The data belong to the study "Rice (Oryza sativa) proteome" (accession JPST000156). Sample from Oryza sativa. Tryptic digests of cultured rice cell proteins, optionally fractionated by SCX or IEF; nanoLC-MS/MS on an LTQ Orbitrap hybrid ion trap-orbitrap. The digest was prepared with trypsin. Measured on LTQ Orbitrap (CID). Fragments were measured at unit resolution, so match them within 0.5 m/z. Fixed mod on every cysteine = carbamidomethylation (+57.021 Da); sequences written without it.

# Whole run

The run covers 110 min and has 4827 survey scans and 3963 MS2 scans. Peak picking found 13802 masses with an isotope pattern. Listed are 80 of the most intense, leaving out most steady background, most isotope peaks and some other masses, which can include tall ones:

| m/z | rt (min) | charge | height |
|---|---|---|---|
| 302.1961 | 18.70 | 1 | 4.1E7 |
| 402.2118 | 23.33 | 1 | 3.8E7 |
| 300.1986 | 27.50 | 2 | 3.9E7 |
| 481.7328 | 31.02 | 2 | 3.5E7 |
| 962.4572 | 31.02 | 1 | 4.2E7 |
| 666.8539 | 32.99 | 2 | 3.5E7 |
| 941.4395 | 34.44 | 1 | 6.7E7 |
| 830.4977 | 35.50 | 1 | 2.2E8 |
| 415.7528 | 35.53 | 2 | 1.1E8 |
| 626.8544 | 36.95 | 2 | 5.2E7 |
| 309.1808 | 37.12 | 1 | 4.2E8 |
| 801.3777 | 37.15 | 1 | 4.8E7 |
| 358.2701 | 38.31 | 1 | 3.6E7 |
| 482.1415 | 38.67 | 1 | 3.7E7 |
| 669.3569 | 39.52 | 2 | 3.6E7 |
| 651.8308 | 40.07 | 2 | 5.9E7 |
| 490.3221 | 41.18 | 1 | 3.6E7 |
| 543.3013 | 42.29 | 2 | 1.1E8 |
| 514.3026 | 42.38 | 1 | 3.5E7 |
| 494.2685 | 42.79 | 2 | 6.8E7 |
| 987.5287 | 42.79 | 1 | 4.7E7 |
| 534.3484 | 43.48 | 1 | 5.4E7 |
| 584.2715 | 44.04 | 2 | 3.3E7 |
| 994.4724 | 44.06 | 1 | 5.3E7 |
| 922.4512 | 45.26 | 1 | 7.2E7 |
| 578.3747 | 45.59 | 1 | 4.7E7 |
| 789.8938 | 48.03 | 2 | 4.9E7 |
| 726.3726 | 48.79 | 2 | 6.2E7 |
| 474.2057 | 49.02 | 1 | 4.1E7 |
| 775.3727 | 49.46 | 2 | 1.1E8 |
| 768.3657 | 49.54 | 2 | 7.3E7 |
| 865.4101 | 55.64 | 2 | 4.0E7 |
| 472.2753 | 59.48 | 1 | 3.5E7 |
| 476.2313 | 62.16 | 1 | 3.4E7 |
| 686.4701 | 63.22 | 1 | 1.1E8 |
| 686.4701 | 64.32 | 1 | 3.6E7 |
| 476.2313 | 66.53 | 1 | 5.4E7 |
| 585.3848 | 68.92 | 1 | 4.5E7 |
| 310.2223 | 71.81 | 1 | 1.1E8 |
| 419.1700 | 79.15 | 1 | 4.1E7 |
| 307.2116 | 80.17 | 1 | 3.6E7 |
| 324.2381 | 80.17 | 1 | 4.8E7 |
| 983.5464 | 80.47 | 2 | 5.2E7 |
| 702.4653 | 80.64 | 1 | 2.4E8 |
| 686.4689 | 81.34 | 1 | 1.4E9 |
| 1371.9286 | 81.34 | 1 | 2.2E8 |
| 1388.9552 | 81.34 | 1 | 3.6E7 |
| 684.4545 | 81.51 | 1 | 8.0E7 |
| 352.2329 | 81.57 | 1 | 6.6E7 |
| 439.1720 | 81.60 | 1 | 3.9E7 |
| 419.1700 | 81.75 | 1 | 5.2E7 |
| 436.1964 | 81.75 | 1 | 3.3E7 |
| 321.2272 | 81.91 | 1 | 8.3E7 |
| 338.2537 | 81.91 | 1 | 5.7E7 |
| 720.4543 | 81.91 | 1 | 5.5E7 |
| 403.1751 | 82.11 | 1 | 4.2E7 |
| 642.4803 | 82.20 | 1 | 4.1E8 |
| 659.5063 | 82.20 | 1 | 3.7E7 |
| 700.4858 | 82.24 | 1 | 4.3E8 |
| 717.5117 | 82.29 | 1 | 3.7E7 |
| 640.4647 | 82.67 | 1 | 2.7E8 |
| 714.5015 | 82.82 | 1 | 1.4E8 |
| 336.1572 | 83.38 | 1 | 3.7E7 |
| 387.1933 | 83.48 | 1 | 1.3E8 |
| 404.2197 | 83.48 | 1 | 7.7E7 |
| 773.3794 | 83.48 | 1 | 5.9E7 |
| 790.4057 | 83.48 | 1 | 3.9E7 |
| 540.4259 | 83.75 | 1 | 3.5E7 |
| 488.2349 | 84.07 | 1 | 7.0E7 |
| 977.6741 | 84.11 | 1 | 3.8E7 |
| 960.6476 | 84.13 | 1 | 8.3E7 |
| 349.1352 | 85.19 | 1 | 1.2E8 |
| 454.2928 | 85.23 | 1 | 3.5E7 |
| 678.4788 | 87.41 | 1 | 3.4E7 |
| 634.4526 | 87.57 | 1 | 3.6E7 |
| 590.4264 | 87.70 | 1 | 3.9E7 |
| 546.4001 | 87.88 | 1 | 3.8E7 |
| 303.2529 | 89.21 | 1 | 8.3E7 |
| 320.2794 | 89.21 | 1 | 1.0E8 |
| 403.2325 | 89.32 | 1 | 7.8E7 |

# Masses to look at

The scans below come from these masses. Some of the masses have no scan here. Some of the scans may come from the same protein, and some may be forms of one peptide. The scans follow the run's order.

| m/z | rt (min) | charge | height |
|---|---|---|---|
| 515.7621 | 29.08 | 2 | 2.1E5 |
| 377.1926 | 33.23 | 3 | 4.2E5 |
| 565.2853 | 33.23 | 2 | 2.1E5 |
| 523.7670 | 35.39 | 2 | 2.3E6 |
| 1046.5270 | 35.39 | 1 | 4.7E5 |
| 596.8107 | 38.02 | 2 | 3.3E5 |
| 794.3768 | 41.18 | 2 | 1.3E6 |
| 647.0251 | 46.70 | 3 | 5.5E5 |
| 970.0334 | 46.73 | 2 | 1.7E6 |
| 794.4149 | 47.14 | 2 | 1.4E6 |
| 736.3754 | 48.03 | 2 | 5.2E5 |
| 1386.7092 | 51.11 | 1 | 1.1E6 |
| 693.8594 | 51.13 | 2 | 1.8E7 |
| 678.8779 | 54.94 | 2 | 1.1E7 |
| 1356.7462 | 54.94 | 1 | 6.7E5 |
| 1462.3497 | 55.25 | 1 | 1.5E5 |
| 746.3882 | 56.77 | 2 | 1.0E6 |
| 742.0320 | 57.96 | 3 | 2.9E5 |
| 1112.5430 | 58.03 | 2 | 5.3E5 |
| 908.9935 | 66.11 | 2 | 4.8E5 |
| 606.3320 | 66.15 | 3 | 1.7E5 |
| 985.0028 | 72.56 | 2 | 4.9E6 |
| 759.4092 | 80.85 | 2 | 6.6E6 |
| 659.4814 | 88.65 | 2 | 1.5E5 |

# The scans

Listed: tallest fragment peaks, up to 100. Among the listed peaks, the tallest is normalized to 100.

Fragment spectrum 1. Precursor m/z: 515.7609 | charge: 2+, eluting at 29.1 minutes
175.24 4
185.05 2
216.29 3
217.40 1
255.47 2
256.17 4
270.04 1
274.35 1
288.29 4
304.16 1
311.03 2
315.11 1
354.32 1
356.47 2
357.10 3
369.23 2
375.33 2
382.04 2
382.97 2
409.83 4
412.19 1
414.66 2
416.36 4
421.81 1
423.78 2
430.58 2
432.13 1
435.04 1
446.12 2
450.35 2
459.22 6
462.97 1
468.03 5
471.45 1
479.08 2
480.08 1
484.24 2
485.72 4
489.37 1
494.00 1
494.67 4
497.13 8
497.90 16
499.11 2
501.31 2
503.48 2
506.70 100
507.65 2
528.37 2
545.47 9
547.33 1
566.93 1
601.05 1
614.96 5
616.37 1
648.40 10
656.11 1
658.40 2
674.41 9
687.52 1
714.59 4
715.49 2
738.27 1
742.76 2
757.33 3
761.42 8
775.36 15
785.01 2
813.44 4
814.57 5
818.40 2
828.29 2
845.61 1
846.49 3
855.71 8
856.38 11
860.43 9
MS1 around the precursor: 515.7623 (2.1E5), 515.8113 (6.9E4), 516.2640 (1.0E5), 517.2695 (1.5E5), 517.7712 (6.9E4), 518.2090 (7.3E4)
Interpreted peaks:
506.70 precursor-H2O++
775.36 y6+
856.38 b8+
674.41 y5+
545.47 y4+
256.17 b3+
288.29 y2+
416.36 y3+
175.24 y1+
357.10 b4+
846.49 y7+
757.33 y6-H2O+
Likeliest peptide: (ac)-AAATEEQLR
Confidence: firm, 98%
From: Vacuolar ATPase assembly protein VMA22 (OsJ_15420, B9FG32)

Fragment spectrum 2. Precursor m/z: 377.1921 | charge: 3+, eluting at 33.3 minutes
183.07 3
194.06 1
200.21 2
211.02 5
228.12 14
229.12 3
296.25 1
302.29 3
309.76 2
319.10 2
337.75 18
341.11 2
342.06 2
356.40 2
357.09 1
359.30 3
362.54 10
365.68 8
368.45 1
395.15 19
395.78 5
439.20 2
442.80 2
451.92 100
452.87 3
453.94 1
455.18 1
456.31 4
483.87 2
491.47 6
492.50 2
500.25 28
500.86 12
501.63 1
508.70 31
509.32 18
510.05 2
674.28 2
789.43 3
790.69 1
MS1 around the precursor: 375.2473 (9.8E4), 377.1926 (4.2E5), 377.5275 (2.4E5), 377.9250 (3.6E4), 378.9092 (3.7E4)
Interpreted peaks:
451.92 y8++
508.70 y9++
395.15 y7++
337.75 y6++ or b6++
228.12 b2+
211.02 b2-NH3+
789.43 y7+
442.80 y8-H2O++
Likeliest peptide: LNLDAFHGDK
Confidence: firm, 99%
From: Ricin B-like lectin R40G2 (R40G2, Q6Z4N6)

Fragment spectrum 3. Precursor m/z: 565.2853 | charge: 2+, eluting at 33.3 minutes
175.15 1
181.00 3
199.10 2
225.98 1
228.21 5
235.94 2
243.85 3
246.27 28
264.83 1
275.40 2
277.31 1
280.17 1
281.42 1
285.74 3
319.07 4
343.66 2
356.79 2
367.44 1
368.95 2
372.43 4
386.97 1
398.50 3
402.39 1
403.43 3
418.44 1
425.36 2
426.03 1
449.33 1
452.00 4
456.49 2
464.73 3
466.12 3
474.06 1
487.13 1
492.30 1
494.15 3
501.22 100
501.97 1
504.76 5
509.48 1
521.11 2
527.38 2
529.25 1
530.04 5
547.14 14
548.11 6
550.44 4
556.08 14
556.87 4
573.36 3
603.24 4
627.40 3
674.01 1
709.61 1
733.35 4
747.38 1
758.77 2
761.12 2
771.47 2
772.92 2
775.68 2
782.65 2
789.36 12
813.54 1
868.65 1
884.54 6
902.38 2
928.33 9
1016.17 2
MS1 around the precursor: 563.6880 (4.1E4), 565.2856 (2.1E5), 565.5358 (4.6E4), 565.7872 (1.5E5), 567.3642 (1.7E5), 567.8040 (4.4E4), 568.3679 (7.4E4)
Same neutral mass as scan 2, in a different charge state and at about the same time. The peaks in common include that scan's b2+, y7+ and y8++.
Interpreted peaks:
556.08 precursor-H2O++
789.36 y7+
884.54 y8-H2O+
228.21 b2+
319.07 y3+
452.00 y8++
603.24 y5+
Likeliest peptide: LNLDAFHGDK
Confidence: firm, 99%
From: Ricin B-like lectin R40G2 (R40G2, Q6Z4N6)

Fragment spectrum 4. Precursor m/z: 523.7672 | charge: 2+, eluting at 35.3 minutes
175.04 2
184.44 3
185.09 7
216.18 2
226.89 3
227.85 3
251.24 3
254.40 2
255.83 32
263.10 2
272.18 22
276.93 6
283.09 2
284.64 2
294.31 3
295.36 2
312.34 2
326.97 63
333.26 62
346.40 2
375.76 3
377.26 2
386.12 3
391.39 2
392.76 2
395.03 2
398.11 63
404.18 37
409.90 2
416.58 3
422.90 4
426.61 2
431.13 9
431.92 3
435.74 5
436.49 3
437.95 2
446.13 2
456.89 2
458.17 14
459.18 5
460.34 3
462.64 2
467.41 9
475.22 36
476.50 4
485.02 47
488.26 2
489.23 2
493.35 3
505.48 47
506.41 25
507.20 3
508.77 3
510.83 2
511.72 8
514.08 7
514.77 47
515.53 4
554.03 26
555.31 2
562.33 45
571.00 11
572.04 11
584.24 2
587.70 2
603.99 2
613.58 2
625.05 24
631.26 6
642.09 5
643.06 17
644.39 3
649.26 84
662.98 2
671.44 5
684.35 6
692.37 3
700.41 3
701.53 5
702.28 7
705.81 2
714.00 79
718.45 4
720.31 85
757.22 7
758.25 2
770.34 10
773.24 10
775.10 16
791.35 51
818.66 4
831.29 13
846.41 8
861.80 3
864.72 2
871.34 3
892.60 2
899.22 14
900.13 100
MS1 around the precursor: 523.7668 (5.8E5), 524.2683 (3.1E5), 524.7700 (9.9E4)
Interpreted peaks:
900.13 b10+
720.31 y7+
649.26 y6+
326.97 b4+
398.11 b5+
333.26 y2+
791.35 y8+
485.02 b6+
514.77 precursor-H2O++
562.33 y5+
404.18 y3+
475.22 y4+
255.83 b3+
554.03 b7-H2O+
625.05 b8-H2O+
643.06 b8+
458.17 y4-NH3+ or y10-H2O++
572.04 b7+
773.24 y8-H2O+
467.41 y10++
185.09 b2+
702.28 y7-H2O+
631.26 y6-H2O+
386.12 y3-H2O+
Likeliest peptide: (ac)-AAAAASSAAWK
Confidence: firm, 99%
From: B12D protein (B1029H08.20, Q69NM5)

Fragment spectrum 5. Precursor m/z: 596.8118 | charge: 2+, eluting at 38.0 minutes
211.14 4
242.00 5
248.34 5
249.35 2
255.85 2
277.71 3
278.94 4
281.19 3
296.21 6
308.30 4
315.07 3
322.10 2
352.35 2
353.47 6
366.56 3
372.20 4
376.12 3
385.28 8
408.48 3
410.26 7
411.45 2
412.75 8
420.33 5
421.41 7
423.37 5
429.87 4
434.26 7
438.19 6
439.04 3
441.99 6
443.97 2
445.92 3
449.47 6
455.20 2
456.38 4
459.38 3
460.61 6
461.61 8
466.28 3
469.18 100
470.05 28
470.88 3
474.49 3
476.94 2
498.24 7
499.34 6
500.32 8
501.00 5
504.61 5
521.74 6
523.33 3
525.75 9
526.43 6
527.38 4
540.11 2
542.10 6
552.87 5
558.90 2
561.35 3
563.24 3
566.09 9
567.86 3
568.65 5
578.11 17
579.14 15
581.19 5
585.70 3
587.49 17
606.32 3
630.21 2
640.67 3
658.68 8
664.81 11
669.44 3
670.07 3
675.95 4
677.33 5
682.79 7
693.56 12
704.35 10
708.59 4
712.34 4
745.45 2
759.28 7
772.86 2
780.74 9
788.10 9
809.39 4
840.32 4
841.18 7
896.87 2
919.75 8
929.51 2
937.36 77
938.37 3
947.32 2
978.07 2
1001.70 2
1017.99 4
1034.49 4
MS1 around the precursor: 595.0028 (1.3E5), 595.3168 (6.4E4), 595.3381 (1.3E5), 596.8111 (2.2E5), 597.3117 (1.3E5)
Interpreted peaks:
469.18 y8++
937.36 y8+
587.49 b6+
693.56 y6+
525.75 y9++
919.75 b9+
500.32 b5+
434.26 y3+
353.47 b4+
938.37 y8+ isotope
Likeliest peptide: AALPFSATCVR
Confidence: firm, 99%
From: ATP-dependent 6-phosphofructokinase (PFK, A0A0N7KL42)

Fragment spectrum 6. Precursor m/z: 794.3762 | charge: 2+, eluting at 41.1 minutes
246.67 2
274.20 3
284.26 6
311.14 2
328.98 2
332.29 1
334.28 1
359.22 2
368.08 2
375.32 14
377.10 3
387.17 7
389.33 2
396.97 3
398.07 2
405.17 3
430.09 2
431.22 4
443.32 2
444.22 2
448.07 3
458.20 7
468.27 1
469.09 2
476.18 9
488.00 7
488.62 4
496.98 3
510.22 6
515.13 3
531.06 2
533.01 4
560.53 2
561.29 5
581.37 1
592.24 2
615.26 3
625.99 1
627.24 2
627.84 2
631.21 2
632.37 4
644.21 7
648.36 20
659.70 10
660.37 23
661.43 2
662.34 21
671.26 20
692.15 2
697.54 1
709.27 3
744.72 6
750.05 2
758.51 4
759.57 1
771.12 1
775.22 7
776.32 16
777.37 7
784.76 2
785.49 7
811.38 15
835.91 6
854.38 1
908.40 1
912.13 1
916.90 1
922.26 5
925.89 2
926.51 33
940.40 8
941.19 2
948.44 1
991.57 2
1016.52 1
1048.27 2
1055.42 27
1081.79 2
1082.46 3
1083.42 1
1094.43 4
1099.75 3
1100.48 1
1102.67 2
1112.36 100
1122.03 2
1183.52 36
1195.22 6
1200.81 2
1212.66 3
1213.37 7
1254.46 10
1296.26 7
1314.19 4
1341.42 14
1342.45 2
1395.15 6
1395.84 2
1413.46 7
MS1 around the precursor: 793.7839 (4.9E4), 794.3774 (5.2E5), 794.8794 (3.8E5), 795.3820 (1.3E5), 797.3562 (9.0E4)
Interpreted peaks:
1112.36 y9+
1183.52 y10+
926.51 y7+
1055.42 y8+
662.34 b7+
671.26 y12++
648.36 y5+
811.38 y6+
1341.42 y12+
375.32 y3+
1254.46 y11+
476.18 b5+
940.40 b9+
458.20 b5-H2O+
644.21 b7-H2O+
1413.46 b13+
387.17 b4-H2O+
1213.37 b11+
785.49 precursor-H2O++
922.26 b9-H2O+
1094.43 y9-H2O+
533.01 b6+
377.10 a4+
274.20 y2+
1082.46 b10-H2O+
448.07 a5+
515.13 b6-H2O+
405.17 b4+
627.84 y11++
592.24 y10++
1342.45 y12+ isotope
1083.42 b10-H2O+ isotope
Likeliest peptide: VFSAAGEDYCLTVR
Confidence: firm, 99%
From: Ricin B-like lectin R40G2 (R40G2, Q6Z4N6)

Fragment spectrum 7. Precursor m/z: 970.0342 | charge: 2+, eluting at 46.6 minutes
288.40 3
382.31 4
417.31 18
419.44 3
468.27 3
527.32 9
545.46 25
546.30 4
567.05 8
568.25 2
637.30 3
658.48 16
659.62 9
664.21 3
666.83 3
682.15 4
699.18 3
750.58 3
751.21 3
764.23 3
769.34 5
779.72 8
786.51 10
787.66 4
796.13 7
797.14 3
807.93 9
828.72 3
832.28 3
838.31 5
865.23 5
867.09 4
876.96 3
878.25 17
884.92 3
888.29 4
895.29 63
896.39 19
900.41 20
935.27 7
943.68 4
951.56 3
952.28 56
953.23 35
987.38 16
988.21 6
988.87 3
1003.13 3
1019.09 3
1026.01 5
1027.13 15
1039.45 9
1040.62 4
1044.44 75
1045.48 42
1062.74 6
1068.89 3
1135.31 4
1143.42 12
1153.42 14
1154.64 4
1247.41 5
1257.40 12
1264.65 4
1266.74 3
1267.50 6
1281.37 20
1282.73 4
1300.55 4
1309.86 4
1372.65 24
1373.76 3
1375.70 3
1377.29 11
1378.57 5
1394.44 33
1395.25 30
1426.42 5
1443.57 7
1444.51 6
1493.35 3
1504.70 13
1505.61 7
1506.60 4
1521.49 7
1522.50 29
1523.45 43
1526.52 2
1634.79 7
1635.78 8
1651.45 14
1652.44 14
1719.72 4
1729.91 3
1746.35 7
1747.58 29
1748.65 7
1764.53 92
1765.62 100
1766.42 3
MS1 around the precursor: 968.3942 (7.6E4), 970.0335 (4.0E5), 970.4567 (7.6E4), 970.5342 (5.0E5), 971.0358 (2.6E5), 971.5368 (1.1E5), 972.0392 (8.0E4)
Interpreted peaks:
1765.62 b17+ isotope
1764.53 b17+
1044.44 y9+
895.29 b9+
952.28 b10+
1045.48 y9+ isotope
953.23 b10+ isotope
1394.44 b14+
1395.25 b14+ isotope
1747.58 b17-NH3+
1522.50 b15+
1372.65 y12+
1281.37 b13+
900.41 y7+
896.39 b9+ isotope
417.31 y3+
878.25 b9-NH3+
658.48 y5+
987.38 y8+
1153.42 b12+
1504.70 b15-H2O+
1143.42 y10+
1257.40 y11+
786.51 y6+
1039.45 b11+
659.62 y5+ isotope
1635.78 b16-NH3+ isotope
1443.57 y13+
935.27 b10-NH3+
1748.65 b17-NH3+ isotope
1634.79 b16-NH3+
1444.51 y13+ isotope
988.21 y8+ isotope
769.34 y6-NH3+
682.15 b7+
1040.62 b11+ isotope
1135.31 b12-H2O+
787.66 y6+ isotope
1373.76 y12+ isotope
664.21 b7-H2O+
468.27 a5+
Likeliest peptide: VLIAVADNVGSNQLQEIR
Confidence: firm, 99%
From: Large ribosomal subunit protein uL10 (60SP0, P41095)

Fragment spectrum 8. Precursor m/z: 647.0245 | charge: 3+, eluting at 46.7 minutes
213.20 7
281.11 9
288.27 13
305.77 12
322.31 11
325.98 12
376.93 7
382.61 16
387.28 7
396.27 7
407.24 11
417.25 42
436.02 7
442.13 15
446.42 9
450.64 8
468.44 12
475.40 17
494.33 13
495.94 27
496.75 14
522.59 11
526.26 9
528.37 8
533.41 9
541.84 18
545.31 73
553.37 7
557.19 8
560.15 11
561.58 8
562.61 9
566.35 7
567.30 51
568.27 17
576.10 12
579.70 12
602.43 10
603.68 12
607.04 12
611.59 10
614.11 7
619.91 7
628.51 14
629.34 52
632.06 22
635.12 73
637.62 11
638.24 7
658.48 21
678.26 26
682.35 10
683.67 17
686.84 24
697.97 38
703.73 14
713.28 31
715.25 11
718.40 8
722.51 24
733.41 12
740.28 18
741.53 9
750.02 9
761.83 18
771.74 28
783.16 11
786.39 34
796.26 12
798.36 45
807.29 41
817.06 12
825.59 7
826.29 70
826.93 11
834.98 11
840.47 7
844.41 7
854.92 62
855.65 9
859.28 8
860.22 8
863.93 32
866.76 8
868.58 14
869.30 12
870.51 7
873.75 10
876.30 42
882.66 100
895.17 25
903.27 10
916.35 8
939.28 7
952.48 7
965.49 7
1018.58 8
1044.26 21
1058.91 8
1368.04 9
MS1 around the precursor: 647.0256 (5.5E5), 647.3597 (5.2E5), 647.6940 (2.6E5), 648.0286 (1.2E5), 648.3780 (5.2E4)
The same neutral mass as scan 7, in a different charge state and at about the same time. Shared peaks include scan 7's b7+, b10+, y3+, y5+ and y6+.
Interpreted peaks:
882.66 b17++
545.31 y4+
826.29 b16++
629.34 y11++
567.30 b6+
417.25 y3+
807.29 y15++
697.97 b14++
786.39 y6+
863.93 y16++
771.74 y14++
722.51 y13++
686.84 y12++
658.48 y5+
761.83 b15++
568.27 b6+ isotope
494.33 y8++
288.27 y2+
796.26 b8+
325.98 b3+
522.59 y9++
682.35 b7+
213.20 b2+
952.48 b10+
Likeliest peptide: VLIAVADNVGSNQLQEIR
Confidence: firm, 99%
From: Large ribosomal subunit protein uL10 (60SP0, P41095)

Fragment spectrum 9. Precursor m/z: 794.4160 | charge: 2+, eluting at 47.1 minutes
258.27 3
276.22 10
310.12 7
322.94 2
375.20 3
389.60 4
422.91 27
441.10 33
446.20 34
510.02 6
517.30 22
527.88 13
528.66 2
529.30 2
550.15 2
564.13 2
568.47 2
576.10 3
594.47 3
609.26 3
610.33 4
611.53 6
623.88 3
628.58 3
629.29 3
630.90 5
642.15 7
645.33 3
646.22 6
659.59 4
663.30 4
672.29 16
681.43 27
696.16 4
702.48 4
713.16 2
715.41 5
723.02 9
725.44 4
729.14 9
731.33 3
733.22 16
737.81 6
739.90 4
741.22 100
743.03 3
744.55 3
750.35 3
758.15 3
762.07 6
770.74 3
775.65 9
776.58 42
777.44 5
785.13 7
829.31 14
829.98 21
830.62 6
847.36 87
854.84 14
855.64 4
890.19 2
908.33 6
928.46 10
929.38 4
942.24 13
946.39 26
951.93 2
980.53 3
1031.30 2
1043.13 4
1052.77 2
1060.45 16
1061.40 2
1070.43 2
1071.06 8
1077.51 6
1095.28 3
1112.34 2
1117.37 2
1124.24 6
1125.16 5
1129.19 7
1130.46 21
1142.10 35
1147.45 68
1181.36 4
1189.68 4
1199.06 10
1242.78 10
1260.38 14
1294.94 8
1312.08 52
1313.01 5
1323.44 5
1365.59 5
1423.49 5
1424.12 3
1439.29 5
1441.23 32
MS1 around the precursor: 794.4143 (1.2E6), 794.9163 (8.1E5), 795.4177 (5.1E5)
Interpreted peaks: no ion series assigned
Likeliest peptide: none found

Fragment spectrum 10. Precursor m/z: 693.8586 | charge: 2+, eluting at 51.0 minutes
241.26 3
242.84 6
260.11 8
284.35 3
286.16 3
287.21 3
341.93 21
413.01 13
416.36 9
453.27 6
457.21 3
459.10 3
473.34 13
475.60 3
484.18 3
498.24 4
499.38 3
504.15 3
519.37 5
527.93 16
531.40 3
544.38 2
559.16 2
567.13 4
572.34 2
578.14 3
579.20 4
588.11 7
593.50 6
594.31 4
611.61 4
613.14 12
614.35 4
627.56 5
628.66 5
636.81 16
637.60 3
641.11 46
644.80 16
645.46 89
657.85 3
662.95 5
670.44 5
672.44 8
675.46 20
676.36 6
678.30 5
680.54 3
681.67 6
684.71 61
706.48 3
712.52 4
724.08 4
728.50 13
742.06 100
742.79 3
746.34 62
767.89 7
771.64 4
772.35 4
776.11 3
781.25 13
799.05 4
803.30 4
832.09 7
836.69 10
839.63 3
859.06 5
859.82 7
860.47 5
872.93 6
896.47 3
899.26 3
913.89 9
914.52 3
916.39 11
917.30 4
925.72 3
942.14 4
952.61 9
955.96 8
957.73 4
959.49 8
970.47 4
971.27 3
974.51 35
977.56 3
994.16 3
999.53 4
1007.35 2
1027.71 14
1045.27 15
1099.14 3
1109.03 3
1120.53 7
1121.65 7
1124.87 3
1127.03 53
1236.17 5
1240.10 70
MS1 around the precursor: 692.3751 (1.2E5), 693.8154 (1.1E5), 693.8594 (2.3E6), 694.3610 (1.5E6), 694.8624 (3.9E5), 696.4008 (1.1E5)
Interpreted peaks:
742.06 b7+
645.46 y7+
746.34 y8+
684.71 precursor-H2O++
641.11 b6+
974.51 y10+
341.93 b3+
527.93 b5+
1045.27 y11+
781.25 b8-H2O+
413.01 b4+
473.34 y5+
613.14 a6+
416.36 y4+
260.11 y2+
588.11 y6+
724.08 b7-H2O+
Likeliest peptide: (ac)-AEVADLTGDGGVLK
Confidence: firm, 99%
From: peptidylprolyl isomerase (Os05g0458100, A0A0P0WNC9)

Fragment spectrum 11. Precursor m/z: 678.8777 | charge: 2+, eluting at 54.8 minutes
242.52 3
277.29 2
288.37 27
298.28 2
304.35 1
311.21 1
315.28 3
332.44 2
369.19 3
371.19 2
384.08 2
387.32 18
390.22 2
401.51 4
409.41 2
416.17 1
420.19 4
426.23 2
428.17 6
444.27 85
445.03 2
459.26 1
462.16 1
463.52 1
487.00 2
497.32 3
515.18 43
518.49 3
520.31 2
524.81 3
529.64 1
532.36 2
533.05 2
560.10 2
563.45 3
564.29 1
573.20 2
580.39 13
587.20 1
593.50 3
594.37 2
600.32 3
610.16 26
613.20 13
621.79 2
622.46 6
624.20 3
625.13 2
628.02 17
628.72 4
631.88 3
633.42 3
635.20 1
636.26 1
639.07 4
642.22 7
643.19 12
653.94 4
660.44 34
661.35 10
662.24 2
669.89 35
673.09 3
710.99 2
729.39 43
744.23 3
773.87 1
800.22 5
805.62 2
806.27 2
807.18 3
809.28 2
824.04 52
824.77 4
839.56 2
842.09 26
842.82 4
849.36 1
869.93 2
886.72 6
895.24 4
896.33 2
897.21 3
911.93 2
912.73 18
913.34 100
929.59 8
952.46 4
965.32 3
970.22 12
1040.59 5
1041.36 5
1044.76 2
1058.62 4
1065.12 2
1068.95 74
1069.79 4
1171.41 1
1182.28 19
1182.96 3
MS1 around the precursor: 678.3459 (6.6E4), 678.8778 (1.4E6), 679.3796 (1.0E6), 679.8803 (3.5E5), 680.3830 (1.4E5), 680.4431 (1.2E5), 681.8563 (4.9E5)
Interpreted peaks:
913.34 b9+
444.27 y4+
515.18 y5+ or b5+
729.39 y7+
669.89 precursor-H2O++
288.37 y2+
610.16 b6-H2O+
842.09 b8+
1182.28 b12+
387.32 y3+
628.02 b6+
613.20 y12-H2O++
970.22 b10+
929.59 y9+
428.17 b4+
1040.59 y10-H2O+
895.24 b9-H2O+
1058.62 y10+
952.46 b10-H2O+
369.19 y3-H2O+
Likeliest peptide: (ac)-AGQESLTLAGVLR
Confidence: firm, 99%
From: Small ribosomal subunit protein RACK1y (RACK1B, Q6L4F8)

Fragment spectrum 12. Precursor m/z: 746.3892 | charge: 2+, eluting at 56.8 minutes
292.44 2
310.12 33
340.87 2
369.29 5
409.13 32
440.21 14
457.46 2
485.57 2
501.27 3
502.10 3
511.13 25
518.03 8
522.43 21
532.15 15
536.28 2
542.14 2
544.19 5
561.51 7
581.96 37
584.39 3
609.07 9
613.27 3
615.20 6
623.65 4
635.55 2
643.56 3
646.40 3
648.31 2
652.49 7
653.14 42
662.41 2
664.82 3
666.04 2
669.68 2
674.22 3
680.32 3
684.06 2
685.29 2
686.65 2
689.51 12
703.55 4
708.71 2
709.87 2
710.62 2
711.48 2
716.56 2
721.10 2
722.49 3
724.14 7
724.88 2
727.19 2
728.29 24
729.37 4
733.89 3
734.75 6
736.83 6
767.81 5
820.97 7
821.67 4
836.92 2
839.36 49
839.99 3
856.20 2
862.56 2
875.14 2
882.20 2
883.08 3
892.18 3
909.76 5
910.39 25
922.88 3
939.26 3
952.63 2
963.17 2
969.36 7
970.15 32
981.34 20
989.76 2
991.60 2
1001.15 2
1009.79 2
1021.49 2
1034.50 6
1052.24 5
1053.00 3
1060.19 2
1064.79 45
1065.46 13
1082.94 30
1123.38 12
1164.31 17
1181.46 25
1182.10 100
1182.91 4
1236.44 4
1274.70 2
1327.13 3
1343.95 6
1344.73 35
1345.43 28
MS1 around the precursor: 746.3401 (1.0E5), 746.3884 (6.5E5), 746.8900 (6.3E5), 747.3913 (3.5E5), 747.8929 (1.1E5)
Interpreted peaks:
839.36 y7+
653.14 b8+
581.96 b7+
310.12 y2+
409.13 y3+
970.15 b11+
1345.43 b14+
910.39 y8+
511.13 b6+
522.43 y4+
981.34 y9+
1164.31 b13-H2O+
440.21 b5+
1065.46 b12-H2O+
1123.38 y11+
609.07 y5+
724.14 y6+
1034.50 y10-H2O+
1052.24 y10+
1236.44 y12+
Likeliest peptide: (ac)-AAAIAAAADDSIVYK
Confidence: firm, 99%
From: Nucleolar protein 6 (OsJ_35345, B9GC19)

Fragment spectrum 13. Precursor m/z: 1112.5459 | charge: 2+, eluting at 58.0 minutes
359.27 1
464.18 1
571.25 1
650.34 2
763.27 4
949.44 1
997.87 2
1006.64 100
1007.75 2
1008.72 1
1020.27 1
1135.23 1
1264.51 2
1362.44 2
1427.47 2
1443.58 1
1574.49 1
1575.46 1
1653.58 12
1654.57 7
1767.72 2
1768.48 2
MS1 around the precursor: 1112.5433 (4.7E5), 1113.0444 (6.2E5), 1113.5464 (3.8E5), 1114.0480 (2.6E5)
Interpreted peaks:
1006.64 y17++
1653.58 y14+
1654.57 y14+ isotope
763.27 y6+
1264.51 y11+
1362.44 b12+
464.18 y4+
949.44 y8+
571.25 b5+
1443.58 b13-H2O+
Likeliest peptide: LVPFNPEYEDASVLWTESK
Confidence: firm, 99%
From: Ricin B-like lectin R40G2 (R40G2, Q6Z4N6)

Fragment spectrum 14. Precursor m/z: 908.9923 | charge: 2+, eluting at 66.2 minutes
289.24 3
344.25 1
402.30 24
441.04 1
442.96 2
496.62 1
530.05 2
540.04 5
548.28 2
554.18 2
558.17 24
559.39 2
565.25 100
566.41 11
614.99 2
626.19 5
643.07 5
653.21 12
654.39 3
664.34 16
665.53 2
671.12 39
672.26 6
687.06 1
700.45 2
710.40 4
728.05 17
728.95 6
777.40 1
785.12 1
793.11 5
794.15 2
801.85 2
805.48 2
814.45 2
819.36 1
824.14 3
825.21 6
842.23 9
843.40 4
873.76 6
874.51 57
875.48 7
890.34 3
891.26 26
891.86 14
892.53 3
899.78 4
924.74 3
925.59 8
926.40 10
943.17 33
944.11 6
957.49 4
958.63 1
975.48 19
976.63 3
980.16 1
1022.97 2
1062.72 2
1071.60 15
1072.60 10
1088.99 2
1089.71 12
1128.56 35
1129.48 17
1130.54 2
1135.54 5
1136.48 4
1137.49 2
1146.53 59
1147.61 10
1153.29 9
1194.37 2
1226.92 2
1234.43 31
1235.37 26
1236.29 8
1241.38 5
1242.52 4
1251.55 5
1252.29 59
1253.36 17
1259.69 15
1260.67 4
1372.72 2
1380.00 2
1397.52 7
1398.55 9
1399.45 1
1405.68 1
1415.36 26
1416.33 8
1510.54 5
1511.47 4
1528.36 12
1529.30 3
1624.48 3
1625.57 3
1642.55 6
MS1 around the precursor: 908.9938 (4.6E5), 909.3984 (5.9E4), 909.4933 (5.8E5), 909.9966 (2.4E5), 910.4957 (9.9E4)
Interpreted peaks:
565.25 y4+
1146.53 y10+
1252.29 b12+
874.51 y7+
671.12 b6+
943.17 b9+
1234.43 b12-H2O+
1235.37 b12-H2O+ isotope
402.30 y3+
558.17 b5+
975.48 y8+
728.05 b7+
1253.36 b12+ isotope
664.34 y5+
1259.69 y11+
1071.60 y9-H2O+
1089.71 y9+
653.21 b6-H2O+
566.41 y4+ isotope
1147.61 y10+ isotope
1072.60 y9-H2O+ isotope
926.40 b9-NH3+
842.23 b8+
1398.55 b13-NH3+
1153.29 b11+
875.48 y7+ isotope
1397.52 b13-H2O+
944.11 b9+ isotope
728.95 b7+ isotope
672.26 b6+ isotope
825.21 b8-NH3+
1135.54 b11-H2O+
540.04 b5-H2O+
1260.67 y11+ isotope
843.40 b8+ isotope
957.49 y8-H2O+
710.40 b7-H2O+
289.24 y2+
976.63 y8+ isotope
654.39 b6-H2O+ isotope
530.05 a5+
548.28 y4-NH3+
665.53 y5+ isotope
1399.45 b13-NH3+ isotope
777.40 y6+
958.63 y8-H2O+ isotope
Likeliest peptide: DVTELIGNTPLVYLNR
Confidence: firm, 99%
From: Cysteine synthase (RCS1, Q9XEA6)

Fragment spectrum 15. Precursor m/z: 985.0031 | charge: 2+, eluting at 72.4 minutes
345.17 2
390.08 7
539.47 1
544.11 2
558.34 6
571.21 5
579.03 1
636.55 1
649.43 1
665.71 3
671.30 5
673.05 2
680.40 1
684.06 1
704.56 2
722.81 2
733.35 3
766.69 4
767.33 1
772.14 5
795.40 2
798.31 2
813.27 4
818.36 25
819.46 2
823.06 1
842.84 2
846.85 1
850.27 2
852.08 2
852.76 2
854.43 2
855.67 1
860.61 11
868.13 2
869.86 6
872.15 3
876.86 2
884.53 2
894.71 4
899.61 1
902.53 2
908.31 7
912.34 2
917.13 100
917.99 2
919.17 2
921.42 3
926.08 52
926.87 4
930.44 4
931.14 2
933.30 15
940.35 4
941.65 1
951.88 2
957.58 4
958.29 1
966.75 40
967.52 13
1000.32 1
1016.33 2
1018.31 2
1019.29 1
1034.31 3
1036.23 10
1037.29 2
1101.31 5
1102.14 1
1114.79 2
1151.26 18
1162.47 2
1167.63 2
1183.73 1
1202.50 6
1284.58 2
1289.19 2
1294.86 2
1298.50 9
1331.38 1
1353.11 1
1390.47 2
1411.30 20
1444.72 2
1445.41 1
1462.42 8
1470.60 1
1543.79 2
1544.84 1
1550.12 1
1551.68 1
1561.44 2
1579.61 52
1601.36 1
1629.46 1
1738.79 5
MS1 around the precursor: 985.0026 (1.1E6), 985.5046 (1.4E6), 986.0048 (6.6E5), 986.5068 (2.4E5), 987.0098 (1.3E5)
Interpreted peaks:
1579.61 y15+
818.36 b7+
1411.30 y13+
1151.26 y11+
933.30 b8+
1036.23 y10+
1298.50 y12+
390.08 b3+
558.34 b5+
1202.50 b11+
1738.79 b16+
671.30 b6+
1101.31 b10+
921.42 y9-H2O+
868.13 y8+
1390.47 b13+
819.46 b7+ isotope
1037.29 y10+ isotope
1102.14 b10+ isotope
Likeliest peptide: YLLPALFDPATSTCSTLV
Confidence: firm, 99%
From: Os02g0756800 protein (Os02g0756800, Q0DXF4)

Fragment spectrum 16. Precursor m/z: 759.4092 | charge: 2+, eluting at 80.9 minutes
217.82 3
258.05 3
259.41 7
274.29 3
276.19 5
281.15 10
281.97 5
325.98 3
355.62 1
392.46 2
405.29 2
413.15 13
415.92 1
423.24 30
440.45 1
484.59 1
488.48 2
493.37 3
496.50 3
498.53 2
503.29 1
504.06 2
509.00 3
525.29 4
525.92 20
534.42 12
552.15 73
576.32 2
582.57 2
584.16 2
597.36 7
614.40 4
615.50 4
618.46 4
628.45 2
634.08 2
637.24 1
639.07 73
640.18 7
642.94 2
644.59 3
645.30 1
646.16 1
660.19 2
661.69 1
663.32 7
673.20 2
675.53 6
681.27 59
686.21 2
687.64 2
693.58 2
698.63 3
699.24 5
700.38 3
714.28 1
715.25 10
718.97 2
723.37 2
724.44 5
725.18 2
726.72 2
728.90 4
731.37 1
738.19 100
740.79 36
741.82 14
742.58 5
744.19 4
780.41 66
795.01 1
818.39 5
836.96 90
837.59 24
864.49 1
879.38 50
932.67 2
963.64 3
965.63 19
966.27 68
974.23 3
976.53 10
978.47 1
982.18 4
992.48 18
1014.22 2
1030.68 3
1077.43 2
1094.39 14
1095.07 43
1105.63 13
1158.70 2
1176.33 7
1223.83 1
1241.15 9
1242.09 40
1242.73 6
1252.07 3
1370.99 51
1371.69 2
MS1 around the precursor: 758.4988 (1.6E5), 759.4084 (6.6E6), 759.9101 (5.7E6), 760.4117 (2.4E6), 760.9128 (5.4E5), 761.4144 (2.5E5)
Interpreted peaks:
738.19 b7+
552.15 y4+
966.27 b9+
780.41 y6+
681.27 y5+
879.38 y7+
423.24 y3+
837.59 b8+
992.48 y8+
1105.63 y9+
413.15 b4+
663.32 y5-H2O+
1242.73 b11+
276.19 y2+
258.05 y2-H2O+
1371.69 b12+
405.29 y3-H2O+
Likeliest peptide: (ac)-ADIALLVVEEFEK
Confidence: firm, 99%
From: Os10g0401000 protein (Os10g0401000, A3C4I7)

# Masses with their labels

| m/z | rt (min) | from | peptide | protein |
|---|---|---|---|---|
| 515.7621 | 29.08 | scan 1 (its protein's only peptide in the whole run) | (ac)-AAATEEQLR | Vacuolar ATPase assembly protein VMA22 (B9FG32) (rests on one peptide) |
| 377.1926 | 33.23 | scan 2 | LNLDAFHGDK | R40G2 |
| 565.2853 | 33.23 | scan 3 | LNLDAFHGDK | R40G2 |
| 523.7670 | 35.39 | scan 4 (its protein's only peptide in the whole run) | (ac)-AAAAASSAAWK | B12D protein (Q69NM5) (rests on one peptide) |
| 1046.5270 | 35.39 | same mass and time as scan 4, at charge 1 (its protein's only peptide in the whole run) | (ac)-AAAAASSAAWK | B12D protein (Q69NM5) (rests on one peptide) |
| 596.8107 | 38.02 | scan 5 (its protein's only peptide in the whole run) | AALPFSATCVR | PFK (rests on one peptide) |
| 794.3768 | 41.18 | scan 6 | VFSAAGEDYCLTVR | R40G2 |
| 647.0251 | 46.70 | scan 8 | VLIAVADNVGSNQLQEIR | 60SP0 |
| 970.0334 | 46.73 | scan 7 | VLIAVADNVGSNQLQEIR | 60SP0 |
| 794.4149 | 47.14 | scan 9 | unlabelled | - |
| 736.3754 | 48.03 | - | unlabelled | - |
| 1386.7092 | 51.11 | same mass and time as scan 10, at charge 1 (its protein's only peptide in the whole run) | (ac)-AEVADLTGDGGVLK | peptidylprolyl isomerase (A0A0P0WNC9) (rests on one peptide) |
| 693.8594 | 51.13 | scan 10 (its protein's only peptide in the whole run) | (ac)-AEVADLTGDGGVLK | peptidylprolyl isomerase (A0A0P0WNC9) (rests on one peptide) |
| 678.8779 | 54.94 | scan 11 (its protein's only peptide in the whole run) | (ac)-AGQESLTLAGVLR | RACK1B (rests on one peptide) |
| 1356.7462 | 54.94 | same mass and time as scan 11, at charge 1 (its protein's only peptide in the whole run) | (ac)-AGQESLTLAGVLR | RACK1B (rests on one peptide) |
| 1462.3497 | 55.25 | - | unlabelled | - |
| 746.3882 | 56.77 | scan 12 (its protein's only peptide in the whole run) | (ac)-AAAIAAAADDSIVYK | Nucleolar protein 6 (B9GC19) (rests on one peptide) |
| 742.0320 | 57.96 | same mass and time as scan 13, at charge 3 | LVPFNPEYEDASVLWTESK | R40G2 |
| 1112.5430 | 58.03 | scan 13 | LVPFNPEYEDASVLWTESK | R40G2 |
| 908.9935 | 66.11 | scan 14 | DVTELIGNTPLVYLNR | RCS1 |
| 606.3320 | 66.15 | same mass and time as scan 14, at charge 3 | DVTELIGNTPLVYLNR | RCS1 |
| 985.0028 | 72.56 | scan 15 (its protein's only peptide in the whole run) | YLLPALFDPATSTCSTLV | Os02g0756800 protein (Q0DXF4) (rests on one peptide) |
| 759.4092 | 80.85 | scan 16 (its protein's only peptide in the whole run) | (ac)-ADIALLVVEEFEK | Os10g0401000 protein (A3C4I7) (rests on one peptide) |
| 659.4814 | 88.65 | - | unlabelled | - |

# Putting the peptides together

- Scans 2, 3, 6 and 13: 3 peptides of Ricin B-like lectin R40G2 (R40G2, Q6Z4N6). These scans cover residues 97-115, 132-141 and 197-210 of its 343 residues.